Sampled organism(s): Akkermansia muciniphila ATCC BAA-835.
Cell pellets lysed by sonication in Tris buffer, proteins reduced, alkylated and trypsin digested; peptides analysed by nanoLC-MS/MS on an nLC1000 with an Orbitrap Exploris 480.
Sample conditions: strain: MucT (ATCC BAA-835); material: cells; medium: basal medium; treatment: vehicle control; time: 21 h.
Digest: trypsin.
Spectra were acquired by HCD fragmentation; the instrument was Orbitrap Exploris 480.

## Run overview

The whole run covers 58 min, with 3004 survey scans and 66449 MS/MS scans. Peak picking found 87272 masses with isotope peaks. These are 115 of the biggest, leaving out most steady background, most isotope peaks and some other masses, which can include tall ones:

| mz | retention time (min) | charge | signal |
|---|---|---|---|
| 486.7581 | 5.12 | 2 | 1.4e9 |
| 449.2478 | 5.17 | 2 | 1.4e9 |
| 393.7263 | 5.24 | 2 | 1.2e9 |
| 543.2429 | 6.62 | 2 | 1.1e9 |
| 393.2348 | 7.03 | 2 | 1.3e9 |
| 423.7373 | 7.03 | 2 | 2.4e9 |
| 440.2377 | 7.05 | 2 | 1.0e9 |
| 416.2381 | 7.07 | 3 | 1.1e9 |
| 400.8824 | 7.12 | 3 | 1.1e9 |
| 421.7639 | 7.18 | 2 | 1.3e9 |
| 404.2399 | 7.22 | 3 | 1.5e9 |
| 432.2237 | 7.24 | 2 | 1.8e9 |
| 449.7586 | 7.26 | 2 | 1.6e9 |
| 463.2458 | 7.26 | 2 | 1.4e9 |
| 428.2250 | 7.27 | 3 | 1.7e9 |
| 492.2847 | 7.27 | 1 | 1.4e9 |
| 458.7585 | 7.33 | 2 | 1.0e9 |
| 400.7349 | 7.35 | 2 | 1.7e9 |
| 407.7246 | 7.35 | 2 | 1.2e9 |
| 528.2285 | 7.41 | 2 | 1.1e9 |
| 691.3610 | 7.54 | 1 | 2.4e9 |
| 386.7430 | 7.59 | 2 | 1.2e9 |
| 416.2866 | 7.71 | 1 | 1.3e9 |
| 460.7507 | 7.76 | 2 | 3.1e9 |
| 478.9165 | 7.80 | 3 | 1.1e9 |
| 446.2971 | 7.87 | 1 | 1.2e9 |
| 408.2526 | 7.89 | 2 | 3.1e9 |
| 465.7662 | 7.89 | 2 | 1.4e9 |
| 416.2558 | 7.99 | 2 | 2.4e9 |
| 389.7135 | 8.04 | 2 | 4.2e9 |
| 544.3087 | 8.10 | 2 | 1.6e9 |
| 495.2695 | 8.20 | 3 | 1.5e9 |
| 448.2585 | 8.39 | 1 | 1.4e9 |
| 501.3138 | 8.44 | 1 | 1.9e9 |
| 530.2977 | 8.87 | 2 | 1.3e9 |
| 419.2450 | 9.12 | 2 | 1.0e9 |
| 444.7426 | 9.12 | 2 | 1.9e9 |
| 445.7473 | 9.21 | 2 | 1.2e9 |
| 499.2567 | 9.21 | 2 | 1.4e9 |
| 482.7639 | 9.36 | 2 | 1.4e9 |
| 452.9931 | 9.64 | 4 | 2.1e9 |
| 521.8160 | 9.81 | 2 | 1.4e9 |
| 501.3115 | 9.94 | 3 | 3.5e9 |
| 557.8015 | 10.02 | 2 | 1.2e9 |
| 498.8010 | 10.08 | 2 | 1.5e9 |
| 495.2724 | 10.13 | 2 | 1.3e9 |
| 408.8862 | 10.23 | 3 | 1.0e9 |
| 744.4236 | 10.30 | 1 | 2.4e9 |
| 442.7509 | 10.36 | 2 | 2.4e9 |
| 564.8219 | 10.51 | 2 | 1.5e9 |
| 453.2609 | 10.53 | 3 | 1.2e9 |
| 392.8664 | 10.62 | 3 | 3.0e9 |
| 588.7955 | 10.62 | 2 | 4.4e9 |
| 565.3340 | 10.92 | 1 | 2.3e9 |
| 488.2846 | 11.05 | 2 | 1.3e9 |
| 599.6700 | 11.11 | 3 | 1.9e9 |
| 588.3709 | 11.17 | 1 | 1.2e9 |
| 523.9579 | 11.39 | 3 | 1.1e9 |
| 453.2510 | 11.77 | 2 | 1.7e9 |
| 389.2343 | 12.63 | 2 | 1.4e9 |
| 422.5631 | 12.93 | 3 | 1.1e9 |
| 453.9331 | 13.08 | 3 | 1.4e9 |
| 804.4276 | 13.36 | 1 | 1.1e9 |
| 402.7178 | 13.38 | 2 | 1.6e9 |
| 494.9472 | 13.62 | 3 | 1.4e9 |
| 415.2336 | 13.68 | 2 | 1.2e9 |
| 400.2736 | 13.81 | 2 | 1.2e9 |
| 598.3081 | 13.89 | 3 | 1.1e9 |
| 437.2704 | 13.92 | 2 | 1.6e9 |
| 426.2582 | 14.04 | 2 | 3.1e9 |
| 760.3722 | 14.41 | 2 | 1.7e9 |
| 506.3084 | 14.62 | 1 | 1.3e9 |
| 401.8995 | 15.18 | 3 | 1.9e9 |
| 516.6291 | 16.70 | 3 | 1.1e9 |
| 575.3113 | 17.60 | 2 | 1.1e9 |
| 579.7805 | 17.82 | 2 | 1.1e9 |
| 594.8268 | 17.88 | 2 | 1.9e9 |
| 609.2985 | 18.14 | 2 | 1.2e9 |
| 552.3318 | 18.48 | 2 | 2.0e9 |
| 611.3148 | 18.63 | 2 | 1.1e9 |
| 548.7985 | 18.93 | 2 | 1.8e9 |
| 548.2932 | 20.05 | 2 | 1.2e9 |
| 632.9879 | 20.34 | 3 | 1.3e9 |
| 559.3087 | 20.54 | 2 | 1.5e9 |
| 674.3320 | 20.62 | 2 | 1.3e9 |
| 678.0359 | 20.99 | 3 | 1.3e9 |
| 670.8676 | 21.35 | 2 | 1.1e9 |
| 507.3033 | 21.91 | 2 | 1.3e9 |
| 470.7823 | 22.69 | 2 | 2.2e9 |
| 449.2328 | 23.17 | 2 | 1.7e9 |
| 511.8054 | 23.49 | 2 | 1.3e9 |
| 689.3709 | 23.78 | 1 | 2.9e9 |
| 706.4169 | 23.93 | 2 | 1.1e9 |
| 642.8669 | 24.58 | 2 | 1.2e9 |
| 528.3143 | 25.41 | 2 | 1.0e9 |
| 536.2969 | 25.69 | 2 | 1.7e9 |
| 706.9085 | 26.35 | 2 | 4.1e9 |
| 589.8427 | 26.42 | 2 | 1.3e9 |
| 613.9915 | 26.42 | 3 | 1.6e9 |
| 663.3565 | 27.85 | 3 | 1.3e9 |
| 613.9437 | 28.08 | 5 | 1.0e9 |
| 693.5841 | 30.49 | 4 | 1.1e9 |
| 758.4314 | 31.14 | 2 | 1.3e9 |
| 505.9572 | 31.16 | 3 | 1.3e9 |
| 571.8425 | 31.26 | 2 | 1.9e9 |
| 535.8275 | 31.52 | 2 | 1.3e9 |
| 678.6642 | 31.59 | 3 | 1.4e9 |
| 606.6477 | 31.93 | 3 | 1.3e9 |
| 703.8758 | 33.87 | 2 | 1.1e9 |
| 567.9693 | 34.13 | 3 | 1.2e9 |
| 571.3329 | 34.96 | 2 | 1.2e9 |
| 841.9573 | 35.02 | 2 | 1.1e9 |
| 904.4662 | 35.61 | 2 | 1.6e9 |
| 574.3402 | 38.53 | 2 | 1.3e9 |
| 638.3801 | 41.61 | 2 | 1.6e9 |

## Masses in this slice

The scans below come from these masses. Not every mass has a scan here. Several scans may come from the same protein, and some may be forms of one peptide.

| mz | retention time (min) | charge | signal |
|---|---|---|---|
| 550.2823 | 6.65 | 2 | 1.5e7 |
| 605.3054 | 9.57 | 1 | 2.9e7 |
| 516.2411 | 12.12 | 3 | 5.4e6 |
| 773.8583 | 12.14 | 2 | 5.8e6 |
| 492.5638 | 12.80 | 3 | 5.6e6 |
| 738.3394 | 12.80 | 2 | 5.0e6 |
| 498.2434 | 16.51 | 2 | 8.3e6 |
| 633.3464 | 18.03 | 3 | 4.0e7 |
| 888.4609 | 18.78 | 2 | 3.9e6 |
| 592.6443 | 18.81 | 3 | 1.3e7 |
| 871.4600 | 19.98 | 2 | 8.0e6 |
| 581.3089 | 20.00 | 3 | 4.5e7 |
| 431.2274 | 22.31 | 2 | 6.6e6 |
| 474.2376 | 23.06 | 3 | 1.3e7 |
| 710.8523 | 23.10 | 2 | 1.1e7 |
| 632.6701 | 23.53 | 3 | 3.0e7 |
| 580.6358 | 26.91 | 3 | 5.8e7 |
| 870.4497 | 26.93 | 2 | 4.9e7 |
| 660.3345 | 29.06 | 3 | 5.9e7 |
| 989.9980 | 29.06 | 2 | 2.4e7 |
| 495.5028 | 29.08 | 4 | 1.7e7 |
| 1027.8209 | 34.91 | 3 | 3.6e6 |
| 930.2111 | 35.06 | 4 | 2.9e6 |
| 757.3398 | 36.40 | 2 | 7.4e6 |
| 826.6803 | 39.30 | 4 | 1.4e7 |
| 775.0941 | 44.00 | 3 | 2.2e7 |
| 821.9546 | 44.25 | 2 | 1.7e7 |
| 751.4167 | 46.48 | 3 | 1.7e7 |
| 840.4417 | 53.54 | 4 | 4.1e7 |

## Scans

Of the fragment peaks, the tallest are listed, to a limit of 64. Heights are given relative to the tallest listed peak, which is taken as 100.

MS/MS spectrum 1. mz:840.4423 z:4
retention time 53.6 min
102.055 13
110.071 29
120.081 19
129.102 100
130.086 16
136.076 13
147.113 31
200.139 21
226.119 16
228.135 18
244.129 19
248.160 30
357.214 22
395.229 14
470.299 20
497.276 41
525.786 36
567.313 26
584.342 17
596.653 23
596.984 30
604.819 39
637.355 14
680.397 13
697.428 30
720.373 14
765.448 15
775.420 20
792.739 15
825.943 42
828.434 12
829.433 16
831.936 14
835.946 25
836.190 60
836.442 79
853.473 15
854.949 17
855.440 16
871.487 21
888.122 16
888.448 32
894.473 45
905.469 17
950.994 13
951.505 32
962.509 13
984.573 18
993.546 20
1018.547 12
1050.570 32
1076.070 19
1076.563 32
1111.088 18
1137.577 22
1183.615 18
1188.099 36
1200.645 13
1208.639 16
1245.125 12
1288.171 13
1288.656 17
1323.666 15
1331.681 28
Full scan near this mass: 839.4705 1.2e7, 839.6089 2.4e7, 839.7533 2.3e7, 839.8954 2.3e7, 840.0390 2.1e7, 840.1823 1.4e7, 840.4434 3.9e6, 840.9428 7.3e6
Candidates, best first: {"KDLLNISSLTDEEIHTLLDSAGPMKELFTK": "99%"}
Protein: Aspartate carbamoyltransferase catalytic subunit (pyrB, B2ULR3)
Peaks accounted for: y1 at 147.113, y2 at 248.160, y3 at 395.229, y5 at 637.355, y6 at 765.448, y8 at 993.546, y8^2 at 497.276, y9 at 1050.570, y9^2 at 525.786, y11 at 1208.639, y11^2 at 604.819, y12 at 1323.666, y14^2 at 775.420, y15^2 at 825.943, y16^2 at 894.473, y16^3 at 596.653, y19^3 at 720.373, y20^2 at 1137.577, y21^2 at 1188.099, y23^2 at 1288.171, y24^2 at 1331.681, y24^3 at 888.122, b2 at 244.129, b3 at 357.214, b4 at 470.299, b5 at 584.342, b6 at 697.428, b8 at 871.487, b9 at 984.573, b11 at 1200.645, b15^2 at 854.949, b16^2 at 905.469, b18^2 at 1018.547, b19^2 at 1076.070, b22^2 at 1183.615, y1-18 at 129.102, y1-17 at 130.086, b2-18 at 226.119, b5-17 at 567.313, b6-17 at 680.397, b8-18 at 853.473, b24-18^2 at 1288.656, precursor-18^4 at 835.946, precursor-17^4 at 836.190, internal LN-28 at 200.139, internal LN at 228.135, imm E at 102.055, imm H at 110.071, imm F at 120.081, y16^3 iso1 at 596.984, precursor-17^4 iso1 at 836.442, b19^2 iso1 at 1076.563

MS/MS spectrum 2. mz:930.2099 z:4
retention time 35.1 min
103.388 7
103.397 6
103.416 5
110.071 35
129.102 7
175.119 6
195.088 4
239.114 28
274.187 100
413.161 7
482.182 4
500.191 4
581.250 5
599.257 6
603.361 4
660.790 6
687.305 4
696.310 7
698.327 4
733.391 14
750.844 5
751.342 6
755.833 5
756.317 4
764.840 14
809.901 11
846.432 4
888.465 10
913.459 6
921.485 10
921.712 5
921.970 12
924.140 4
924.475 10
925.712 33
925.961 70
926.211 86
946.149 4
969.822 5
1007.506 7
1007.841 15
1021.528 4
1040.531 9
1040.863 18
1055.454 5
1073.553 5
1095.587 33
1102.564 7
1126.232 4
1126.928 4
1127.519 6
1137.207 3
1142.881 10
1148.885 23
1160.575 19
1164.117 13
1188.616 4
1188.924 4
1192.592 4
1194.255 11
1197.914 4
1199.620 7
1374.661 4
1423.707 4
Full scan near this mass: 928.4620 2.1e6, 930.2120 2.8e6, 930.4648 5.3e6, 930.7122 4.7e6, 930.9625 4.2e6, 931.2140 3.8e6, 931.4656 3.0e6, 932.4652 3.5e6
Candidates, best first: {"HTCASVVNAGDGAHAHPSQALLDSFTIREVFPDVR": "90%"}
Protein: Aspartate carbamoyltransferase catalytic subunit (pyrB, B2ULR3)
Peaks accounted for: y1 at 175.119, y2 at 274.187, y12^2 at 733.391, y19^2 at 1095.587, y20^2 at 1164.117, y21^2 at 1199.620, y24^3 at 888.465, y28^3 at 1007.506, y29^3 at 1040.531, y30^3 at 1073.553, y31^3 at 1102.564, y32^3 at 1126.232, y33^3 at 1160.575, y34^3 at 1194.255, b2 at 239.114, b4 at 413.161, b5 at 500.191, b6 at 599.257, b7 at 698.327, b11 at 1055.454, b14^2 at 660.790, b15^2 at 696.310, b16^2 at 764.840, b33^3 at 1148.885, b5-18 at 482.182, b6-18 at 581.250, b15-18^2 at 687.305, b16-18^2 at 755.833, b16-17^2 at 756.317, precursor-18^4 at 925.712, precursor-17^4 at 925.961, imm H at 110.071, precursor-17^4 iso1 at 926.211, y28^3 iso1 at 1007.841, y29^3 iso1 at 1040.863

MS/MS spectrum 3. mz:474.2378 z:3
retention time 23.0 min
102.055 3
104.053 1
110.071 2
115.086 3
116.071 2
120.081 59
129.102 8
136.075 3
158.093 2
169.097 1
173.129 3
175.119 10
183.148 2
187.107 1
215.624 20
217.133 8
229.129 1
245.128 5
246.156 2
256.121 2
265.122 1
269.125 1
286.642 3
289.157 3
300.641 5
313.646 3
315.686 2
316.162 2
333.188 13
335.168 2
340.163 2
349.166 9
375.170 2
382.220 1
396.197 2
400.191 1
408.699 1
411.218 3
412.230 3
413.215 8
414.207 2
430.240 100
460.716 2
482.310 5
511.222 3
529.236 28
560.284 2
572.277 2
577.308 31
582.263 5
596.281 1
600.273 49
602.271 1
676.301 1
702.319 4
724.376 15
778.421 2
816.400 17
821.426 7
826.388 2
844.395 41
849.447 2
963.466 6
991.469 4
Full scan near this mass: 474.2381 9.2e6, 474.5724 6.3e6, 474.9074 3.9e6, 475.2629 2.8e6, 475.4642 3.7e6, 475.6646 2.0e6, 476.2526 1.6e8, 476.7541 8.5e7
Candidates, best first: {"ERQDAPFFPSAR": "99%"}
Protein: Aspartate carbamoyltransferase catalytic subunit (pyrB, B2ULR3)
Peaks accounted for: y1 at 175.119, y2 at 246.156, y3 at 333.188, y4 at 430.240, y4^2 at 215.624, y5 at 577.308, y5^2 at 289.157, y6 at 724.376, y7 at 821.426, y7^2 at 411.218, b3 at 414.207, b4 at 529.236, b4^2 at 265.122, b5 at 600.273, b5^2 at 300.641, b6^2 at 349.166, b7 at 844.395, b8 at 991.469, y1-17 at 158.093, y2-17 at 229.129, y3-17 at 316.162, y4-18 at 412.230, y4-17 at 413.215, y5-17 at 560.284, b2-17 at 269.125, b3-18 at 396.197, b4-18 at 511.222, b5-18 at 582.263, b6-18^2 at 340.163, b7-18 at 826.388, a1 at 102.055, a5 at 572.277, a7 at 816.400, a8 at 963.466, internal AP at 169.097, internal PF-28 at 217.133, internal PF at 245.128, internal RQD at 400.191, imm F at 120.081

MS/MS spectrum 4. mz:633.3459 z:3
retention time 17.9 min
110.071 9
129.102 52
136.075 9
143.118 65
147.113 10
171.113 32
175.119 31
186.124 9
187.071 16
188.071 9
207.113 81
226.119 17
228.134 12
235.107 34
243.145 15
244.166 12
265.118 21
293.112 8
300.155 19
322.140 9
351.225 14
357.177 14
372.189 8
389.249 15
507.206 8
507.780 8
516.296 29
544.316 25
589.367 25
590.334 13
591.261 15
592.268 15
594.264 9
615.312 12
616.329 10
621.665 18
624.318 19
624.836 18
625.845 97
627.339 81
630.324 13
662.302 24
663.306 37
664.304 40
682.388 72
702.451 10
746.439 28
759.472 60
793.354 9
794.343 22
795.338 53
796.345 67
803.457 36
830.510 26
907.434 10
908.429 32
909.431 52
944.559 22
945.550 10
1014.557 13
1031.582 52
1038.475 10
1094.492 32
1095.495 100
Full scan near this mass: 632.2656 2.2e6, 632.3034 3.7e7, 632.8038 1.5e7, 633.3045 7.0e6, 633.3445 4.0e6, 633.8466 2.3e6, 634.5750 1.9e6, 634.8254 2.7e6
Candidates, best first: {"EYNKIYGVTEERLKR": "99%"}
Protein: Aspartate carbamoyltransferase catalytic subunit (pyrB, B2ULR3)
Peaks accounted for: y1 at 175.119, y5^2 at 351.225, y9^2 at 544.316, y10^2 at 625.845, y11^2 at 682.388, y12^2 at 746.439, y13^2 at 803.457, b2 at 293.112, b5-18 at 630.324, a2 at 265.118, precursor-18^3 at 627.339, imm Y at 136.075

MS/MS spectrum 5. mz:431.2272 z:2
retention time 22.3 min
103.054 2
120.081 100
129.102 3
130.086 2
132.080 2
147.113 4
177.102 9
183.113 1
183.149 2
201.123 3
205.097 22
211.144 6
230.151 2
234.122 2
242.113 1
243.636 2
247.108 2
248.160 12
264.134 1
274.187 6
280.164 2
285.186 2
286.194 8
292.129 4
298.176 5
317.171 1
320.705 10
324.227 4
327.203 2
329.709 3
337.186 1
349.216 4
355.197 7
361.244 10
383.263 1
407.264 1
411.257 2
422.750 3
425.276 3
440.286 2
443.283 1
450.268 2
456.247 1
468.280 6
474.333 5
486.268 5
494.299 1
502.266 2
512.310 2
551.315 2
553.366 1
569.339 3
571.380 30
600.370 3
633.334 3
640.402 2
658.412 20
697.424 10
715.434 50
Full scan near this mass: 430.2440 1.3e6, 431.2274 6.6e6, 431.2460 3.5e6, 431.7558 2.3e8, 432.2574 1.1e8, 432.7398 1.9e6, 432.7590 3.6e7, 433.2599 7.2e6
Candidates, best first: {"EVFPDVR": "80%"}
Protein: Aspartate carbamoyltransferase catalytic subunit (pyrB, B2ULR3), if the peptide is right
Peaks accounted for: y2 at 274.187, y4 at 486.268, y4^2 at 243.636, y5 at 633.334, y5^2 at 317.171, a2 at 201.123, imm F at 120.081
Looks chimeric with: FGSPLITK, 2+, precursor 431.76. Ions: y1 at 147.113, b2 at 205.097, y2 at 248.160, b3 at 292.129, y3 at 361.244, b5 at 502.266, y5 at 571.380, y6 at 658.412, y7 at 715.434

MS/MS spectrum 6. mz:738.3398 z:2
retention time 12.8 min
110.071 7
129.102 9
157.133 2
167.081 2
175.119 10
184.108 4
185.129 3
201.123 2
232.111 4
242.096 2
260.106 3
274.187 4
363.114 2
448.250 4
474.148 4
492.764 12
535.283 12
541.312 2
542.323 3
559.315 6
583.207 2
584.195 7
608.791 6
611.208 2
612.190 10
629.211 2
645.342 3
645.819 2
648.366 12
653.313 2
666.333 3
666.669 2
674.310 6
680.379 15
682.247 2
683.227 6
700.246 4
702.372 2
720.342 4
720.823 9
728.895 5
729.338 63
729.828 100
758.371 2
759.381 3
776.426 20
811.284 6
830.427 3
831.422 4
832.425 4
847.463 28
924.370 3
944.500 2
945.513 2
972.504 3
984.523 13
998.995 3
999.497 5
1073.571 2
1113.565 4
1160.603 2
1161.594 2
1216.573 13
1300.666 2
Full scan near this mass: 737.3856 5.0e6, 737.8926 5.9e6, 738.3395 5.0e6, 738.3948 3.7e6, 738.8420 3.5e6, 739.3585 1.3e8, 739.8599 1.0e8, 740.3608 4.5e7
Candidates, best first: {"QMCEHAQLSSSVR": "99%"}
Protein: Transcriptional regulator MraZ (mraZ, B2UPK9)
Peaks accounted for: y1 at 175.119, y2 at 274.187, y4 at 448.250, y5 at 535.283, y6 at 648.366, y7 at 776.426, y8 at 847.463, y9 at 984.523, y9^2 at 492.764, y10 at 1113.565, y11 at 1216.573, y11^2 at 608.791, y12^2 at 674.310, b2 at 260.106, b3 at 363.114, b5 at 629.211, b2-18 at 242.096, b4-18 at 474.148, b5-18 at 611.208, b5-17 at 612.190, b6-18 at 682.247, b6-17 at 683.227, b7-17 at 811.284, b8-17 at 924.370, a2 at 232.111, precursor-18^2 at 729.338, precursor-17^2 at 729.828, internal LS at 201.123, imm H at 110.071

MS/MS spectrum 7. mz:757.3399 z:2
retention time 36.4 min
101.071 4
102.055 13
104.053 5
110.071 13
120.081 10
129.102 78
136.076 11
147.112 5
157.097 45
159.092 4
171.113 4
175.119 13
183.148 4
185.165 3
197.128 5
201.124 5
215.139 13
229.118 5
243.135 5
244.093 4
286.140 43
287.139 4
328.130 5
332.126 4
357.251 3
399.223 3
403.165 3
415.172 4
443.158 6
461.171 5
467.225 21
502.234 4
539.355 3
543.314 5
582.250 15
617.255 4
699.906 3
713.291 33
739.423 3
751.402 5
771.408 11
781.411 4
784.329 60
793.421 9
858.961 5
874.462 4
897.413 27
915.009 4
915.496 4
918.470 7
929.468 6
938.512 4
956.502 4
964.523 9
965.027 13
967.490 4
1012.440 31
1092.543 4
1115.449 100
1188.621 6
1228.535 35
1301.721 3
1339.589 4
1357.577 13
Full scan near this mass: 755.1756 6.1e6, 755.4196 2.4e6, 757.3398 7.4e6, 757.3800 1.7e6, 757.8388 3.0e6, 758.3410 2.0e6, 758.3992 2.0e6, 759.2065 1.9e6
Candidates, best first: {"GVEICDLAMDYER": "99%"}
Protein: Aspartate carbamoyltransferase catalytic subunit (pyrB, B2ULR3)
Peaks accounted for: y1 at 175.119, y3 at 467.225, y4 at 582.250, y5 at 713.291, y6 at 784.329, y7 at 897.413, y8 at 1012.440, y9 at 1115.449, y10 at 1228.535, y11 at 1357.577, b2 at 157.097, b3 at 286.140, b4 at 399.223, b5 at 502.234, b6 at 617.255, a2 at 129.102, internal VE-28 at 201.124, internal EI-28 at 215.139, internal VE at 229.118, internal EI at 243.135, internal ICD at 332.126, internal CDLA at 403.165, internal EICD at 461.171, imm E at 102.055, imm M at 104.053, imm Y at 136.076

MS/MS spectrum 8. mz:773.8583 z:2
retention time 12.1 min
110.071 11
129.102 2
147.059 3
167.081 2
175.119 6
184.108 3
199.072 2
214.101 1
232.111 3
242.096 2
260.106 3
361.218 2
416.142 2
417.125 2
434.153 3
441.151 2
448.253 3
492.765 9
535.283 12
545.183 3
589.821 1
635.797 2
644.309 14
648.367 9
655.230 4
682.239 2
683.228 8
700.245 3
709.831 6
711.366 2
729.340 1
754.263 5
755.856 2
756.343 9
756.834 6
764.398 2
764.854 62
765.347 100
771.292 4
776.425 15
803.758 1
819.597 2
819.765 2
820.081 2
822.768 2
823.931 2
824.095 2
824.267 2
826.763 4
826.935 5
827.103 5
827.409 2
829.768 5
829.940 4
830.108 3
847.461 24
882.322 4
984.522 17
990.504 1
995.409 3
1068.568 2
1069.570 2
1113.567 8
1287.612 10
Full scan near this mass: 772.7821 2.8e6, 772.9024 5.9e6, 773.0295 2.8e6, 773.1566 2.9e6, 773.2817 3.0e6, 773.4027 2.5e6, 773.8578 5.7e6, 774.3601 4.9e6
Compared with scan 6, the neutral mass is about 71.04 Da heavier. Recurring here: scan 6's y4, y5, y6, y7, y8, y9, y9^2 and y10. Shifted by that mass, divided by the ion's charge: that scan's b3 to 434.153, y11 to 1287.612, y11^2 to 644.309, y12^2 to 709.831.
Candidates, best first: {"QMC[Propionamide]EHAQLSSSVR": "90%"}
Protein: Transcriptional regulator MraZ (mraZ, B2UPK9)
Peaks accounted for: y1 at 175.119, y3 at 361.218, y4 at 448.253, y5 at 535.283, y6 at 648.367, y7 at 776.425, y8 at 847.461, y9 at 984.522, y9^2 at 492.765, y10 at 1113.567, y11 at 1287.612, y11^2 at 644.309, y12^2 at 709.831, b2 at 260.106, b3 at 434.153, b6 at 771.292, y11-17^2 at 635.797, b2-18 at 242.096, b3-18 at 416.142, b3-17 at 417.125, b4-18 at 545.183, b5-18 at 682.239, b5-17 at 683.228, b6-17 at 754.263, b7-17 at 882.322, b8-17 at 995.409, a2 at 232.111, precursor-18^2 at 764.854, precursor-17^2 at 765.347, imm H at 110.071

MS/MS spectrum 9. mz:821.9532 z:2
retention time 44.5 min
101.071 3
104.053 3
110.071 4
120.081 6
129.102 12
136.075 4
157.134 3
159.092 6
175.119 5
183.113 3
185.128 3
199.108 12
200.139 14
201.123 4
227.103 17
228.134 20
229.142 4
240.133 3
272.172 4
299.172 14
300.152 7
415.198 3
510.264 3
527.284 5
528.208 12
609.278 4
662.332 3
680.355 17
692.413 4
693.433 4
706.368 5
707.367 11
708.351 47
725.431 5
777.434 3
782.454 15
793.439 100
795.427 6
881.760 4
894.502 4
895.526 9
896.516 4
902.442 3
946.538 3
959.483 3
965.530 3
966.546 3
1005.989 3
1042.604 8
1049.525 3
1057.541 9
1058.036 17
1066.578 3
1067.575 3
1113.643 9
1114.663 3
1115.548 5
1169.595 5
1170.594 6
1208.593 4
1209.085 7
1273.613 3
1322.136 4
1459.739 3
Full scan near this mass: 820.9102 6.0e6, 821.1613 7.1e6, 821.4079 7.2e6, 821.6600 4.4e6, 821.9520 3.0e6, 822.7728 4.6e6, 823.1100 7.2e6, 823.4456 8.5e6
Candidates, best first: {"LGMEVAFLGPGSLVPR": "90%"}
Protein: Aspartate carbamoyltransferase catalytic subunit (pyrB, B2ULR3)
Peaks accounted for: y1 at 175.119, y2 at 272.172, y7 at 725.431, y8 at 782.454, y10 at 1042.604, y11 at 1113.643, imm M at 104.053, imm F at 120.081
Looks chimeric with: NLALDLPEWDPTLCIQCGKCTAVCPHAVIR, 4+, precursor 820.66. Ions: b2 at 228.134, b3 at 299.172, b5 at 527.284, y7 at 795.427, y8 at 894.502, y9 at 965.530, y10 at 1066.578, y11 at 1169.595

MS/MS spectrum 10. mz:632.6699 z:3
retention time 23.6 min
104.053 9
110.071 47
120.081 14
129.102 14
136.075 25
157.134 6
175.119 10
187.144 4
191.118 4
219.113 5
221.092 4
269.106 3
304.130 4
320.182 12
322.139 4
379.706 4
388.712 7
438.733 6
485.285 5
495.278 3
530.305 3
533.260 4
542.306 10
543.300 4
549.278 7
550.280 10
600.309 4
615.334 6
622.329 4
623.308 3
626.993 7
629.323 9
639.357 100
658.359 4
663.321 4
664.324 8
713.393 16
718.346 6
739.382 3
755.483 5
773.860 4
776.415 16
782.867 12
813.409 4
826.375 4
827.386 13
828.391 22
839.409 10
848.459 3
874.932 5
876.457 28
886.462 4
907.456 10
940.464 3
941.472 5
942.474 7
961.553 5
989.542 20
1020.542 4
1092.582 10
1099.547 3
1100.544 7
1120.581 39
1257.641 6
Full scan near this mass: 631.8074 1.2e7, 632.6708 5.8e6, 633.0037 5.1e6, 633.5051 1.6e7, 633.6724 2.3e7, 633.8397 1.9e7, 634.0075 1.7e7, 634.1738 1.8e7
Candidates, best first: {"RISGEGLYIMHPGPVNR": "99%"}
Protein: Aspartate carbamoyltransferase catalytic subunit (pyrB, B2ULR3)
Peaks accounted for: y1 at 175.119, y4 at 485.285, y5 at 542.306, y6 at 639.357, y6^2 at 320.182, y7 at 776.415, y7^2 at 388.712, y8 at 907.456, y9 at 1020.542, b6 at 600.309, b7 at 713.393, b8 at 876.457, b8^2 at 438.733, b9 at 989.542, b9^2 at 495.278, b10 at 1120.581, b11 at 1257.641, b11^2 at 629.323, y6-17 at 622.329, a8 at 848.459, a10 at 1092.582, precursor-17^3 at 626.993, internal MH at 269.106, imm M at 104.053, imm H at 110.071, imm Y at 136.075

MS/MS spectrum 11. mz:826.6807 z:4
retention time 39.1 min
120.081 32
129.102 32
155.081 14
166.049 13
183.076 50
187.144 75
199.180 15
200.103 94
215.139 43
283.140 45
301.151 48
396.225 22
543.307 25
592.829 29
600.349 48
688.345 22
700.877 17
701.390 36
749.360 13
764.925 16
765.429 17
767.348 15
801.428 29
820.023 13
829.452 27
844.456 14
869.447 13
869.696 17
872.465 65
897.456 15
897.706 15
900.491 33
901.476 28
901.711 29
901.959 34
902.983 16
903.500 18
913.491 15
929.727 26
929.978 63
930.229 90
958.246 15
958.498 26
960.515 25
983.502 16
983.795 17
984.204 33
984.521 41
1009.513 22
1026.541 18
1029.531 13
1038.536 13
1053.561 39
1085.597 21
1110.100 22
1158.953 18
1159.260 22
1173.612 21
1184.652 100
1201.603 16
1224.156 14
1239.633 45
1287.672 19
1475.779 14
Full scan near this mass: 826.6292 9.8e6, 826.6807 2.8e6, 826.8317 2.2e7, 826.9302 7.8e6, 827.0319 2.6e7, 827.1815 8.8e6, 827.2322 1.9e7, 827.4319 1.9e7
Candidates, best first: not identified

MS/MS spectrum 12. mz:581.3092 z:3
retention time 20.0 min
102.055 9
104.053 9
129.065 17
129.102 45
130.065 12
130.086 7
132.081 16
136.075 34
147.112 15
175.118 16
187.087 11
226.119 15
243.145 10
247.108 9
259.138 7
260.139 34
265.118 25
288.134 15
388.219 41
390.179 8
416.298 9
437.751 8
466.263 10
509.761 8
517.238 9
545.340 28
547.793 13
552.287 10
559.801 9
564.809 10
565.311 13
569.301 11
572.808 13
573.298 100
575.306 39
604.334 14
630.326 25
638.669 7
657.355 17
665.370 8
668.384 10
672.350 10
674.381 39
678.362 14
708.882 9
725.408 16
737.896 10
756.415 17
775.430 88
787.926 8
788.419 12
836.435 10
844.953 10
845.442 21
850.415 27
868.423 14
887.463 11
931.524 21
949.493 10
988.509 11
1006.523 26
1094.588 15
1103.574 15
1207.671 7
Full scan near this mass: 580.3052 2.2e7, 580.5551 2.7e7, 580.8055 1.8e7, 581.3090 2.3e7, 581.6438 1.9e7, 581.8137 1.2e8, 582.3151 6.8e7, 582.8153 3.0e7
Against scan 4, this peptide measures about 156.11 Da lighter. Moved by the same mass, divided by the ion's charge: scan 4's y9^2 to 466.263 (y8^2 here), y10^2 to 547.793 (y9^2 here), y11^2 to 604.334 (y10^2 here), y12^2 to 668.384 (y11^2 here), y13^2 to 725.408 (y12^2 here).
Candidates, best first: {"EYNKIYGVTEERLK": "99%"}
Protein: Aspartate carbamoyltransferase catalytic subunit (pyrB, B2ULR3)
Peaks accounted for: y1 at 147.112, y3 at 416.298, y4 at 545.340, y5 at 674.381, y6 at 775.430, y6^2 at 388.219, y7^2 at 437.751, y8 at 931.524, y8^2 at 466.263, y9 at 1094.588, y9^2 at 547.793, y10 at 1207.671, y10^2 at 604.334, y11^2 at 668.384, y12^2 at 725.408, b7 at 868.423, y1-18 at 129.102, y1-17 at 130.086, y5-17 at 657.355, b4-18 at 517.238, b5-18 at 630.326, b7-18 at 850.415, b8-18 at 949.493, a1 at 102.055, a2 at 265.118, precursor-18^3 at 575.306, internal NK at 243.145, imm Y at 136.075
Looks chimeric with: RGVCLQVMTR, 2+, precursor 581.81. Ions: y1 at 175.118, b7 at 756.415, b8 at 887.463, b9 at 988.509, y9 at 1006.523

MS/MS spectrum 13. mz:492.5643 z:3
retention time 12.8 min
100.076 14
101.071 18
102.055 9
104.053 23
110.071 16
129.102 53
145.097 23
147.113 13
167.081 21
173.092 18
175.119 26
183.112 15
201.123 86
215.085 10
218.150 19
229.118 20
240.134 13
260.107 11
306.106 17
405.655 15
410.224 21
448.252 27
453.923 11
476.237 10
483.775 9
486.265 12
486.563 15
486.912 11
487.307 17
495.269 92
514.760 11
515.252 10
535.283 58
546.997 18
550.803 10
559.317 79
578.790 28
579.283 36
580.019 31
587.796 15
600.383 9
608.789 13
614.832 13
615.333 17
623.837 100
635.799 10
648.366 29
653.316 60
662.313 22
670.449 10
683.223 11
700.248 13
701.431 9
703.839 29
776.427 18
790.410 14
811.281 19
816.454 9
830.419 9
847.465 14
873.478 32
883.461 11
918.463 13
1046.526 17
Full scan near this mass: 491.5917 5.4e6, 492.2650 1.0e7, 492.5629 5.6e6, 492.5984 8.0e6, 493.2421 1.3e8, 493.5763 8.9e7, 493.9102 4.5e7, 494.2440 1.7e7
The same neutral mass as scan 6, at another charge and at about the same time. Recurring here: scan 6's b2, y1, y4, y5, y6, y7, y8 and y11^2.
Candidates, best first: {"QMCEHAQLSSSVR": "99%"}
Protein: Transcriptional regulator MraZ (mraZ, B2UPK9)
Peaks accounted for: y1 at 175.119, y4 at 448.252, y5 at 535.283, y6 at 648.366, y7 at 776.427, y8 at 847.465, y11^2 at 608.789, b2 at 260.107, b6 at 700.248, b5-18^2 at 306.106, b6-17 at 683.223, b7-17 at 811.281, b7-18^2 at 405.655, a1 at 101.071, precursor-18^3 at 486.563, imm E at 102.055, imm M at 104.053, imm H at 110.071
Looks chimeric with: ATMQQQKWEEAK, 3+, precursor 493.24. Ions: y1 at 147.113, b2 at 173.092, y2 at 218.150, y4 at 476.237, y5 at 662.313, y6 at 790.410, y7 at 918.463, y8 at 1046.526

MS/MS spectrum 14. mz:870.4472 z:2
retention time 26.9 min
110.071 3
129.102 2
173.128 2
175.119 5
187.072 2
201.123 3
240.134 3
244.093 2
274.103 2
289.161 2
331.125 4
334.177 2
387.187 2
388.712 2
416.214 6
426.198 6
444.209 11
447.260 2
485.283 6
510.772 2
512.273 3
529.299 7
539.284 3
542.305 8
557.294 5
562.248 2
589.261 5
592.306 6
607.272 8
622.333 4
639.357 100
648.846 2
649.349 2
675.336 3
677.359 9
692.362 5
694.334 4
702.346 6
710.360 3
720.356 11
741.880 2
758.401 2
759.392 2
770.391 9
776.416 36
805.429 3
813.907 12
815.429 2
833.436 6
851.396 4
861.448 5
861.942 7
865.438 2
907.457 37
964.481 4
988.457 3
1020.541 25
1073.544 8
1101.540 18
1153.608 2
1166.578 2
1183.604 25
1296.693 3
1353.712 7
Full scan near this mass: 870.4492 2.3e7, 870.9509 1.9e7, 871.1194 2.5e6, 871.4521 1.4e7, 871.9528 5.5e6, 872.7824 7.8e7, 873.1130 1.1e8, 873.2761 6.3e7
Against scan 10, the neutral mass is about 156.11 Da lighter. Shared peaks include that scan's y1, y4, y5, y6, y7, y8 and y9. Shifted by that mass: that scan's b6 to 444.209 (b5 here), b7 to 557.294 (b6 here), b8 to 720.356 (b7 here), b9 to 833.436 (b8 here), b10 to 964.481 (b9 here).
Candidates, best first: {"ISGEGLYIMHPGPVNR": "99%"}
Protein: Aspartate carbamoyltransferase catalytic subunit (pyrB, B2ULR3)
Peaks accounted for: y1 at 175.119, y2 at 289.161, y4 at 485.283, y5 at 542.305, y6 at 639.357, y7 at 776.416, y8 at 907.457, y9 at 1020.541, y9^2 at 510.772, y10 at 1183.604, y10^2 at 592.306, y11 at 1296.693, y11^2 at 648.846, y12 at 1353.712, y12^2 at 677.359, y13^2 at 741.880, y14^2 at 770.391, y15^2 at 813.907, b2 at 201.123, b4 at 387.187, b5 at 444.209, b6 at 557.294, b7 at 720.356, b8 at 833.436, b9 at 964.481, b10 at 1101.540, y6-17 at 622.333, y7-17 at 759.392, y10-17 at 1166.578, b3-18 at 240.134, b5-18 at 426.198, b6-18 at 539.284, b7-18 at 702.346, b8-18 at 815.429, a2 at 173.128, a5 at 416.214, a6 at 529.299, a7 at 692.362, a10 at 1073.544, precursor-18^2 at 861.448, precursor-17^2 at 861.942, internal GE at 187.072, internal GEG at 244.093, internal SGE at 274.103, internal SGEG at 331.125, internal GLY at 334.177, internal GLYI at 447.260, imm H at 110.071, y11^2 iso1 at 649.349

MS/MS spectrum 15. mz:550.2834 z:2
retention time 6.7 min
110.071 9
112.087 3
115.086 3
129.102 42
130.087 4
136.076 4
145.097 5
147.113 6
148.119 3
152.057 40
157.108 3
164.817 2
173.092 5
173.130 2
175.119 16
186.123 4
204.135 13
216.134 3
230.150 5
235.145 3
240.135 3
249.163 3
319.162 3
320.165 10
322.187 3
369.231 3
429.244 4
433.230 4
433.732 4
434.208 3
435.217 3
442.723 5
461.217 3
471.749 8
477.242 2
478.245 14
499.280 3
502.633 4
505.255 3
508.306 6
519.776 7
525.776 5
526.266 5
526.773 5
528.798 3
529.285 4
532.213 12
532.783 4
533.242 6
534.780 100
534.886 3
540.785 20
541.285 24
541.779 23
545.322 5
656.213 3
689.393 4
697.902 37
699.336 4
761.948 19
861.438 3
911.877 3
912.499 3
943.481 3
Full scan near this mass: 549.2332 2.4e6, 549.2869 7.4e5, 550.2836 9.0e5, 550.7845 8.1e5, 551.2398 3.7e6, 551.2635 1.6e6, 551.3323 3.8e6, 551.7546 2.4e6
Candidates, best first: no confident match

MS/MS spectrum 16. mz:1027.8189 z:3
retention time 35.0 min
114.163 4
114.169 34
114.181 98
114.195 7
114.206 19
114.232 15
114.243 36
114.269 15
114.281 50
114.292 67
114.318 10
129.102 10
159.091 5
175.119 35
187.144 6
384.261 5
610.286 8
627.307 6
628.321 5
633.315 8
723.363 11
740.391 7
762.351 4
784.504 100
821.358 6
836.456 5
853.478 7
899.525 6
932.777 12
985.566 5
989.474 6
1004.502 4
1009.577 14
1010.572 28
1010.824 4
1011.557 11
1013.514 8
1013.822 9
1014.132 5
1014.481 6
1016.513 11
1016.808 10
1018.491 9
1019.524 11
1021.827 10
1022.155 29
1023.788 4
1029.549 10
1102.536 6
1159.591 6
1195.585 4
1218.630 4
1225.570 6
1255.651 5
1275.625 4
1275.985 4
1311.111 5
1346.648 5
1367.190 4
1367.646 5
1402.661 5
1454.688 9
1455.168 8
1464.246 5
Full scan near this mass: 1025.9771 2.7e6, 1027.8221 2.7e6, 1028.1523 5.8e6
Candidates, best first: {"GVE[Dehydrated]ICDLAM[Oxidation]DYERCLINRQVENGIACR": "10%", "GVEICDLAM[Oxidation]DYE[Dehydrated]RCLINRQVENGIACR": "10%", "GVEICD[Dehydrated]LAM[Oxidation]DYERCLINRQVENGIACR": "10%", "GVEICDLAM[Oxidation]D[Dehydrated]YERCLINRQVENGIACR": "10%"}
Protein: Aspartate carbamoyltransferase catalytic subunit (pyrB, B2ULR3), if the peptide is right
Peaks accounted for under the best match: y1 at 175.119, y6 at 633.315, y7 at 762.351, y9 at 989.474, b25^2 at 1402.661, y25-17^2 at 1454.688, a2 at 129.102, precursor-18^3 at 1021.827, precursor-17^3 at 1022.155

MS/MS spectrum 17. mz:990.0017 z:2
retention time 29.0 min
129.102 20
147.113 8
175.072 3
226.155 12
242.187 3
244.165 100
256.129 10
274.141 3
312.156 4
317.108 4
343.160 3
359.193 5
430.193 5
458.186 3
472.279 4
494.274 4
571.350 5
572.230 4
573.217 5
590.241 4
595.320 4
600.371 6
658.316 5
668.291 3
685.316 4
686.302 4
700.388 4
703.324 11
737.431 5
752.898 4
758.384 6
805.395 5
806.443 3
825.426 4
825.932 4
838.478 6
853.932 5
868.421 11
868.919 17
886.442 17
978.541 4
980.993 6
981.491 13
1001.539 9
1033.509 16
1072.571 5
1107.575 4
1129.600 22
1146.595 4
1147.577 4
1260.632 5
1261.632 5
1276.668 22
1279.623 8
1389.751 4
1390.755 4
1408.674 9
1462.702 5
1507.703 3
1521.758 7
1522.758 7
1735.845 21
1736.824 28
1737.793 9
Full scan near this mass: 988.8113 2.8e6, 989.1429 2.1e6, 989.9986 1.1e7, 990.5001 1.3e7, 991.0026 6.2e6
Candidates, best first: {"SSVSDNLFGAYTHKLDPK": "99%"}
Protein: Transcriptional regulator MraZ (mraZ, B2UPK9)
Peaks accounted for: y1 at 147.113, y2 at 244.165, y3 at 359.193, y4 at 472.279, y5 at 600.371, y6 at 737.431, y7 at 838.478, y8 at 1001.539, y9 at 1072.571, y10 at 1129.600, y11 at 1276.668, y12 at 1389.751, b2 at 175.072, b3 at 274.141, b6 at 590.241, b7 at 703.324, b16^2 at 868.421, y1-18 at 129.102, y2-18 at 226.155, b3-18 at 256.129, b4-18 at 343.160, b5-18 at 458.186, b6-18 at 572.230, b6-17 at 573.217, b7-18 at 685.316, b7-17 at 686.302, precursor-18^2 at 980.993, precursor-17^2 at 981.491, internal KL at 242.187, internal SDN at 317.108, internal SDNL at 430.193, internal HKLD at 494.274, b16^2 iso1 at 868.919, y12 iso1 at 1390.755

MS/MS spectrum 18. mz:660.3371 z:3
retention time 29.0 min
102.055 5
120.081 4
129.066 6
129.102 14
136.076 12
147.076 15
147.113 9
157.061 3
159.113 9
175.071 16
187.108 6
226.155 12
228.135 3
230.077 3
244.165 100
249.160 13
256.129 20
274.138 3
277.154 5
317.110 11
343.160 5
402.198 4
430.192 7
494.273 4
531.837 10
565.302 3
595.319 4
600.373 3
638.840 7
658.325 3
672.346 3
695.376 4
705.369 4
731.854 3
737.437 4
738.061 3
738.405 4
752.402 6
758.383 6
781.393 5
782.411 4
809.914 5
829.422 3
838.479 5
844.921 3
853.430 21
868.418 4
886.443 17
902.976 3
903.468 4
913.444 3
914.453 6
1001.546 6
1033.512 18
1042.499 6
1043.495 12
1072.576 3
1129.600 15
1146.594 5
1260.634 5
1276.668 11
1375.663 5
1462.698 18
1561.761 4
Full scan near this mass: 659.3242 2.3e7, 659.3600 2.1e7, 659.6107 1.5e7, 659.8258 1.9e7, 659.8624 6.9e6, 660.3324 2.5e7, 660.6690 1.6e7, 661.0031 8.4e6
Same neutral mass as scan 17, at another charge and at about the same time. The peaks in common include that scan's y2, y5, y6, y7, y8, y9, y10 and y11.
Candidates, best first: {"SSVSDNLFGAYTHKLDPK": "99%"}
Protein: Transcriptional regulator MraZ (mraZ, B2UPK9)
Peaks accounted for: y1 at 147.113, y2 at 244.165, y5 at 600.373, y6 at 737.437, y7 at 838.479, y8 at 1001.546, y9 at 1072.576, y10 at 1129.600, y10^2 at 565.302, y11 at 1276.668, y11^2 at 638.840, y12^2 at 695.376, y13^2 at 752.402, y14^2 at 809.914, y15^2 at 853.430, b2 at 175.071, b3 at 274.138, b16^2 at 868.418, y1-18 at 129.102, y2-18 at 226.155, y15-17^2 at 844.921, b2-18 at 157.061, b3-18 at 256.129, b4-18 at 343.160, a2 at 147.076, internal GA at 129.066, internal SV-28 at 159.113, internal SV at 187.108, internal NL at 228.135, internal DN at 230.077, internal SDN at 317.110, internal SDNL at 430.192, internal HKLD at 494.273, imm F at 120.081, imm Y at 136.076

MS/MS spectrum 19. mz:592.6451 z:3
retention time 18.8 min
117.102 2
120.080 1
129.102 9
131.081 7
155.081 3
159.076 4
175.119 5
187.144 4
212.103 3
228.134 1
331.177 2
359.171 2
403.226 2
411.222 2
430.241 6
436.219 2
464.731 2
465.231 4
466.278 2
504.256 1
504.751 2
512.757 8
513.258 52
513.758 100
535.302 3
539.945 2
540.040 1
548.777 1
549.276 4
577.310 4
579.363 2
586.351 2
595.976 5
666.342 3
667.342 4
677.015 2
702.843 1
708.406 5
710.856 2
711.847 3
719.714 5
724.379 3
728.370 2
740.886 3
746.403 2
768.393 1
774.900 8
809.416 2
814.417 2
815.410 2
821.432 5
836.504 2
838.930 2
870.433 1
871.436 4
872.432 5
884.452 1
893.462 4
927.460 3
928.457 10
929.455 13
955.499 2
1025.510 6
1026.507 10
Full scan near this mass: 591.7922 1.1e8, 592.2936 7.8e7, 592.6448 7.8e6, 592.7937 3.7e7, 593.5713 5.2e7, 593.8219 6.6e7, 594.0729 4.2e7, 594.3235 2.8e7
Relative to scan 3, this peptide measures about 355.22 Da heavier. Shared peaks include scan 3's y1, y4, y5, y6, y7 and y7^2. Moved by the same mass: scan 3's b4 to 884.452 (b7 here), b5 to 955.499 (b8 here).
Candidates, best first: {"VQKERQDAPFFPSAR": "90%"}
Protein: Aspartate carbamoyltransferase catalytic subunit (pyrB, B2ULR3)
Peaks accounted for: y1 at 175.119, y4 at 430.241, y5 at 577.310, y6 at 724.379, y7 at 821.432, y7^2 at 411.222, y9^2 at 504.256, y12^2 at 710.856, y13^2 at 774.900, y14^2 at 838.930, b2 at 228.134, b7 at 884.452, b8 at 955.499, imm F at 120.080
Looks chimeric with: SAPGGFMTMKR, 2+, precursor 591.79. Ions: b2 at 159.076, y4 at 535.302, y5 at 666.342, y7 at 870.433, y8 at 927.460

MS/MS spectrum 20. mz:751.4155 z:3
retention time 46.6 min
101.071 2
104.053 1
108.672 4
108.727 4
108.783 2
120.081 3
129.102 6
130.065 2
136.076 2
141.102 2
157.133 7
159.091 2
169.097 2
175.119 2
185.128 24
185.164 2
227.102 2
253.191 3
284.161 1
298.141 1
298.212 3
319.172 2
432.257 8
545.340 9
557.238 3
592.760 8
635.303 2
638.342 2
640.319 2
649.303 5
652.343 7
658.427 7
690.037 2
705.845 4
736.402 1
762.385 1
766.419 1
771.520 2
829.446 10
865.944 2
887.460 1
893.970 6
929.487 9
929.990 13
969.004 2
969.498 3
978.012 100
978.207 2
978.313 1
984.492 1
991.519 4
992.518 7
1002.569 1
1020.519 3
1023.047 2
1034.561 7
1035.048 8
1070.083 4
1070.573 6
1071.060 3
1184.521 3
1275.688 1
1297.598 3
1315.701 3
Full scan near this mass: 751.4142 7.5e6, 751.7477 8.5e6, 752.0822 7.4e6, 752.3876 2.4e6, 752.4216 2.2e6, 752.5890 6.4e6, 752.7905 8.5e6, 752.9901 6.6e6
Candidates, best first: {"IAIPAEWRPSEGCALLLLSGR": "99%"}
Protein: Transcriptional regulator MraZ (mraZ, B2UPK9)
Peaks accounted for: y1 at 175.119, y3 at 319.172, y4 at 432.257, y5 at 545.340, y6 at 658.427, y10 at 1002.569, y13 at 1315.701, y14^2 at 736.402, y15^2 at 829.446, y16^2 at 893.970, y17^2 at 929.487, y18^2 at 978.012, y18^3 at 652.343, y19^3 at 690.037, b2 at 185.128, b3 at 298.212, b13^2 at 705.845, y18-18^2 at 969.004, y18-17^2 at 969.498, a2 at 157.133, internal PA-28 at 141.102, internal PA at 169.097, internal PAE at 298.141, internal PAEWR at 640.319, imm W at 159.091, y17^2 iso1 at 929.990

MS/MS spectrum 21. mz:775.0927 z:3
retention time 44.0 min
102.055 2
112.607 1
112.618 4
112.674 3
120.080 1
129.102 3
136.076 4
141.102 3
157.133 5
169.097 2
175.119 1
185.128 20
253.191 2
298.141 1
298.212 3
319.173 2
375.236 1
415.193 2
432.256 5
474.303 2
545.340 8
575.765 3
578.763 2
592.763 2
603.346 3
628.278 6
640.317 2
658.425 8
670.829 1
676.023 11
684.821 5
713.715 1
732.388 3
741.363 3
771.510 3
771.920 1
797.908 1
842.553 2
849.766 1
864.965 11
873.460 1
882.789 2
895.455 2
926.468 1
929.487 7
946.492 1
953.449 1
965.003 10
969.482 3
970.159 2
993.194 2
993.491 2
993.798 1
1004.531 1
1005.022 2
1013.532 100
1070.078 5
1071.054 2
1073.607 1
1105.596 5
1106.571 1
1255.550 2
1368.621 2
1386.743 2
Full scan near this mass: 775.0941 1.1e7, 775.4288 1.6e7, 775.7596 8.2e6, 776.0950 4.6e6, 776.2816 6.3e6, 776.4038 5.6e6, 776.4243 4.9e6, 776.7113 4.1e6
Against scan 20, the neutral mass is about 71.03 Da heavier. Shared peaks include scan 20's b2, b3, y1, y3, y4, y5 and y6. Shifted by that mass, divided by the ion's charge: that scan's b13^2 to 741.363, y10 to 1073.607, y13 to 1386.743, y14^2 to 771.920, y15^2 to 864.965.
Candidates, best first: {"IAIPAEWRPSEGC[Propionamide]ALLLLSGR": "70%"}
Protein: Transcriptional regulator MraZ (mraZ, B2UPK9), if the peptide is right
Peaks accounted for: y1 at 175.119, y3 at 319.173, y4 at 432.256, y5 at 545.340, y6 at 658.425, y7 at 771.510, y8 at 842.553, y10 at 1073.607, y13 at 1386.743, y14^2 at 771.920, y15^2 at 864.965, y16^2 at 929.487, y17^2 at 965.003, y18^2 at 1013.532, y18^3 at 676.023, y19^2 at 1070.078, y19^3 at 713.715, y20^2 at 1105.596, b2 at 185.128, b3 at 298.212, b13^2 at 741.363, y18-18^2 at 1004.531, y18-17^2 at 1005.022, a2 at 157.133, internal PA-28 at 141.102, internal PA at 169.097, internal PAE at 298.141, internal PAEWR at 640.317, imm E at 102.055

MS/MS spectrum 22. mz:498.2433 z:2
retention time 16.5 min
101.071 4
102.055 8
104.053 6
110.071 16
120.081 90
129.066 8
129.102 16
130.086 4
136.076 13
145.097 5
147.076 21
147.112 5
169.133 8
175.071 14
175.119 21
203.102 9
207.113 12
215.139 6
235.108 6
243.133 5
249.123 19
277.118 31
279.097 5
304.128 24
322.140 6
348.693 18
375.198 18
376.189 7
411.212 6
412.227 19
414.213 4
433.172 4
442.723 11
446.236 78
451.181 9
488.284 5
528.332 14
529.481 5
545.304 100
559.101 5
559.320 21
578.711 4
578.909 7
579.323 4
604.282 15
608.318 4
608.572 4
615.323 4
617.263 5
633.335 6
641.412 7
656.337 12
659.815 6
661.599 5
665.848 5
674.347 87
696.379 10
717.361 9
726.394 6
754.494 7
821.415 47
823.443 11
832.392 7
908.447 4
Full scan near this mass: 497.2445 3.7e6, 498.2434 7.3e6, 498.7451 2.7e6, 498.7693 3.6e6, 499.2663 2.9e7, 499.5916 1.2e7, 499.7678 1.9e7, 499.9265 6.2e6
Candidates, best first: {"SSFEVAAER": "99%"}
Protein: Aspartate carbamoyltransferase catalytic subunit (pyrB, B2ULR3)
Peaks accounted for: y1 at 175.119, y3 at 375.198, y4 at 446.236, y5 at 545.304, y6 at 674.347, y7 at 821.415, y7^2 at 411.212, y8 at 908.447, b2 at 175.071, b3 at 322.140, b4 at 451.181, y6-18 at 656.337, b3-18 at 304.128, b4-18 at 433.172, a2 at 147.076, internal SF-28 at 207.113, internal SF at 235.108, internal FE-28 at 249.123, internal FE at 277.118, internal FEV at 376.189, imm E at 102.055, imm F at 120.081

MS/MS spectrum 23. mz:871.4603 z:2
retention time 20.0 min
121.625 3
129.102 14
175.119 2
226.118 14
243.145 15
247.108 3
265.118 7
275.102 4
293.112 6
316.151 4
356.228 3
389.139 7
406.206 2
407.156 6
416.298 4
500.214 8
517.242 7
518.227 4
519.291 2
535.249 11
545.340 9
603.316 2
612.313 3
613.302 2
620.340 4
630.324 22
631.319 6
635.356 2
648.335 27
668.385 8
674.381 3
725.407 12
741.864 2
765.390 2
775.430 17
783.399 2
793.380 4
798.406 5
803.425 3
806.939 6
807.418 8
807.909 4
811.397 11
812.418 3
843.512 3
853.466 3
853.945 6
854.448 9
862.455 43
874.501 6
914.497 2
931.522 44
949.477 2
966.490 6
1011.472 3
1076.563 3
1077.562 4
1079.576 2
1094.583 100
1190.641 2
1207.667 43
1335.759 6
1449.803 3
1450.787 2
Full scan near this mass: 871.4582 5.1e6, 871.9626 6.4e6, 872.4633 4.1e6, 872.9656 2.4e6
Same neutral mass as scan 12, at another charge and at about the same time. The peaks in common include scan 12's y4, y5, y6, y8, y9, y10, y11^2 and y12^2.
Candidates, best first: {"EYNKIYGVTEERLK": "99%"}
Protein: Aspartate carbamoyltransferase catalytic subunit (pyrB, B2ULR3)
Peaks accounted for: y3 at 416.298, y4 at 545.340, y5 at 674.381, y6 at 775.430, y7 at 874.501, y8 at 931.522, y9 at 1094.583, y10 at 1207.667, y11 at 1335.759, y11^2 at 668.385, y12 at 1449.803, y12^2 at 725.407, y13^2 at 806.939, b2 at 293.112, b3 at 407.156, b4 at 535.249, b5 at 648.335, b6 at 811.397, b12^2 at 741.864, b13^2 at 798.406, y1-18 at 129.102, y8-17 at 914.497, y9-18 at 1076.563, y9-17 at 1077.562, y10-17 at 1190.641, b2-18 at 275.102, b4-18 at 517.242, b4-17 at 518.227, b5-18 at 630.324, b6-18 at 793.380, b8-18 at 949.477, a2 at 265.118, a5 at 620.340, a6 at 783.399, precursor-18^2 at 862.455, internal NK at 243.145, internal NKI at 356.228, internal YNK at 406.206, internal YNKI at 519.291

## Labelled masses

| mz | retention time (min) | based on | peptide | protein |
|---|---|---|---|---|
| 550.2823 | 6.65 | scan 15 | no label | - |
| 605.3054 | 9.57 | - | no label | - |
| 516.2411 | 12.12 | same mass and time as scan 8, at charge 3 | QMC[Propionamide]EHAQLSSSVR | mraZ |
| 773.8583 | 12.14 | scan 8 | QMC[Propionamide]EHAQLSSSVR | mraZ |
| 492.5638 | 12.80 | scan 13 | QMCEHAQLSSSVR | mraZ |
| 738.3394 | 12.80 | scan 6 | QMCEHAQLSSSVR | mraZ |
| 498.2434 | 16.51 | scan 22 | SSFEVAAER | pyrB |
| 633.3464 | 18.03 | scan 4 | EYNKIYGVTEERLKR | pyrB |
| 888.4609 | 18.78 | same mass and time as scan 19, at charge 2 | VQKERQDAPFFPSAR | pyrB |
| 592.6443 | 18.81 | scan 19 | VQKERQDAPFFPSAR | pyrB |
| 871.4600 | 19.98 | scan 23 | EYNKIYGVTEERLK | pyrB |
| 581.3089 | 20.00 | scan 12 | EYNKIYGVTEERLK | pyrB |
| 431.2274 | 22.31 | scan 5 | EVFPDVR (uncertain) | pyrB, if the peptide is right |
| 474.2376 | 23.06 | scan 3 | ERQDAPFFPSAR | pyrB |
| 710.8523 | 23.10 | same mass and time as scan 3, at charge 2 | ERQDAPFFPSAR | pyrB |
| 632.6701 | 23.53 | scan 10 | RISGEGLYIMHPGPVNR | pyrB |
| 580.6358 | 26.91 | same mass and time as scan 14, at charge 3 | ISGEGLYIMHPGPVNR | pyrB |
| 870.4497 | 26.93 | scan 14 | ISGEGLYIMHPGPVNR | pyrB |
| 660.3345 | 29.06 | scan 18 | SSVSDNLFGAYTHKLDPK | mraZ |
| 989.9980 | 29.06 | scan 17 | SSVSDNLFGAYTHKLDPK | mraZ |
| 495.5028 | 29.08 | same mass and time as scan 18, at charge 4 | SSVSDNLFGAYTHKLDPK | mraZ |
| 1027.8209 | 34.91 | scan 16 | GVE[Dehydrated]ICDLAM[Oxidation]DYERCLINRQVENGIACR (only a guess) | pyrB, if the peptide is right |
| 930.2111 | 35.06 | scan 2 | HTCASVVNAGDGAHAHPSQALLDSFTIREVFPDVR | pyrB |
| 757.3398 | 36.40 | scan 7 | GVEICDLAMDYER | pyrB |
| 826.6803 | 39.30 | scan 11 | no label | - |
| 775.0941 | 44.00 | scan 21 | IAIPAEWRPSEGC[Propionamide]ALLLLSGR (uncertain) | mraZ, if the peptide is right |
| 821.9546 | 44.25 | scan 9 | LGMEVAFLGPGSLVPR | pyrB |
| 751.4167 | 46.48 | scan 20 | IAIPAEWRPSEGCALLLLSGR | mraZ |
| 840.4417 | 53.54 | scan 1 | KDLLNISSLTDEEIHTLLDSAGPMKELFTK | pyrB |

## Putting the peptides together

- Scans 1, 2, 3, 4, 7, 9, 10, 12, 14, 19, 22 and 23: 11 peptides of Aspartate carbamoyltransferase catalytic subunit (pyrB, B2ULR3). These scans cover residues 6-35, 61-69, 121-155, 181-196 and 224-282 of its 309 residues. Scans 5 and 16 may belong here too.
- Scans 6, 8, 13, 17, 18 and 20: 3 peptides of Transcriptional regulator MraZ (mraZ, B2UPK9). These scans cover residues 2-19, 22-42 and 102-114 of its 151 residues. Scan 21 may belong here too.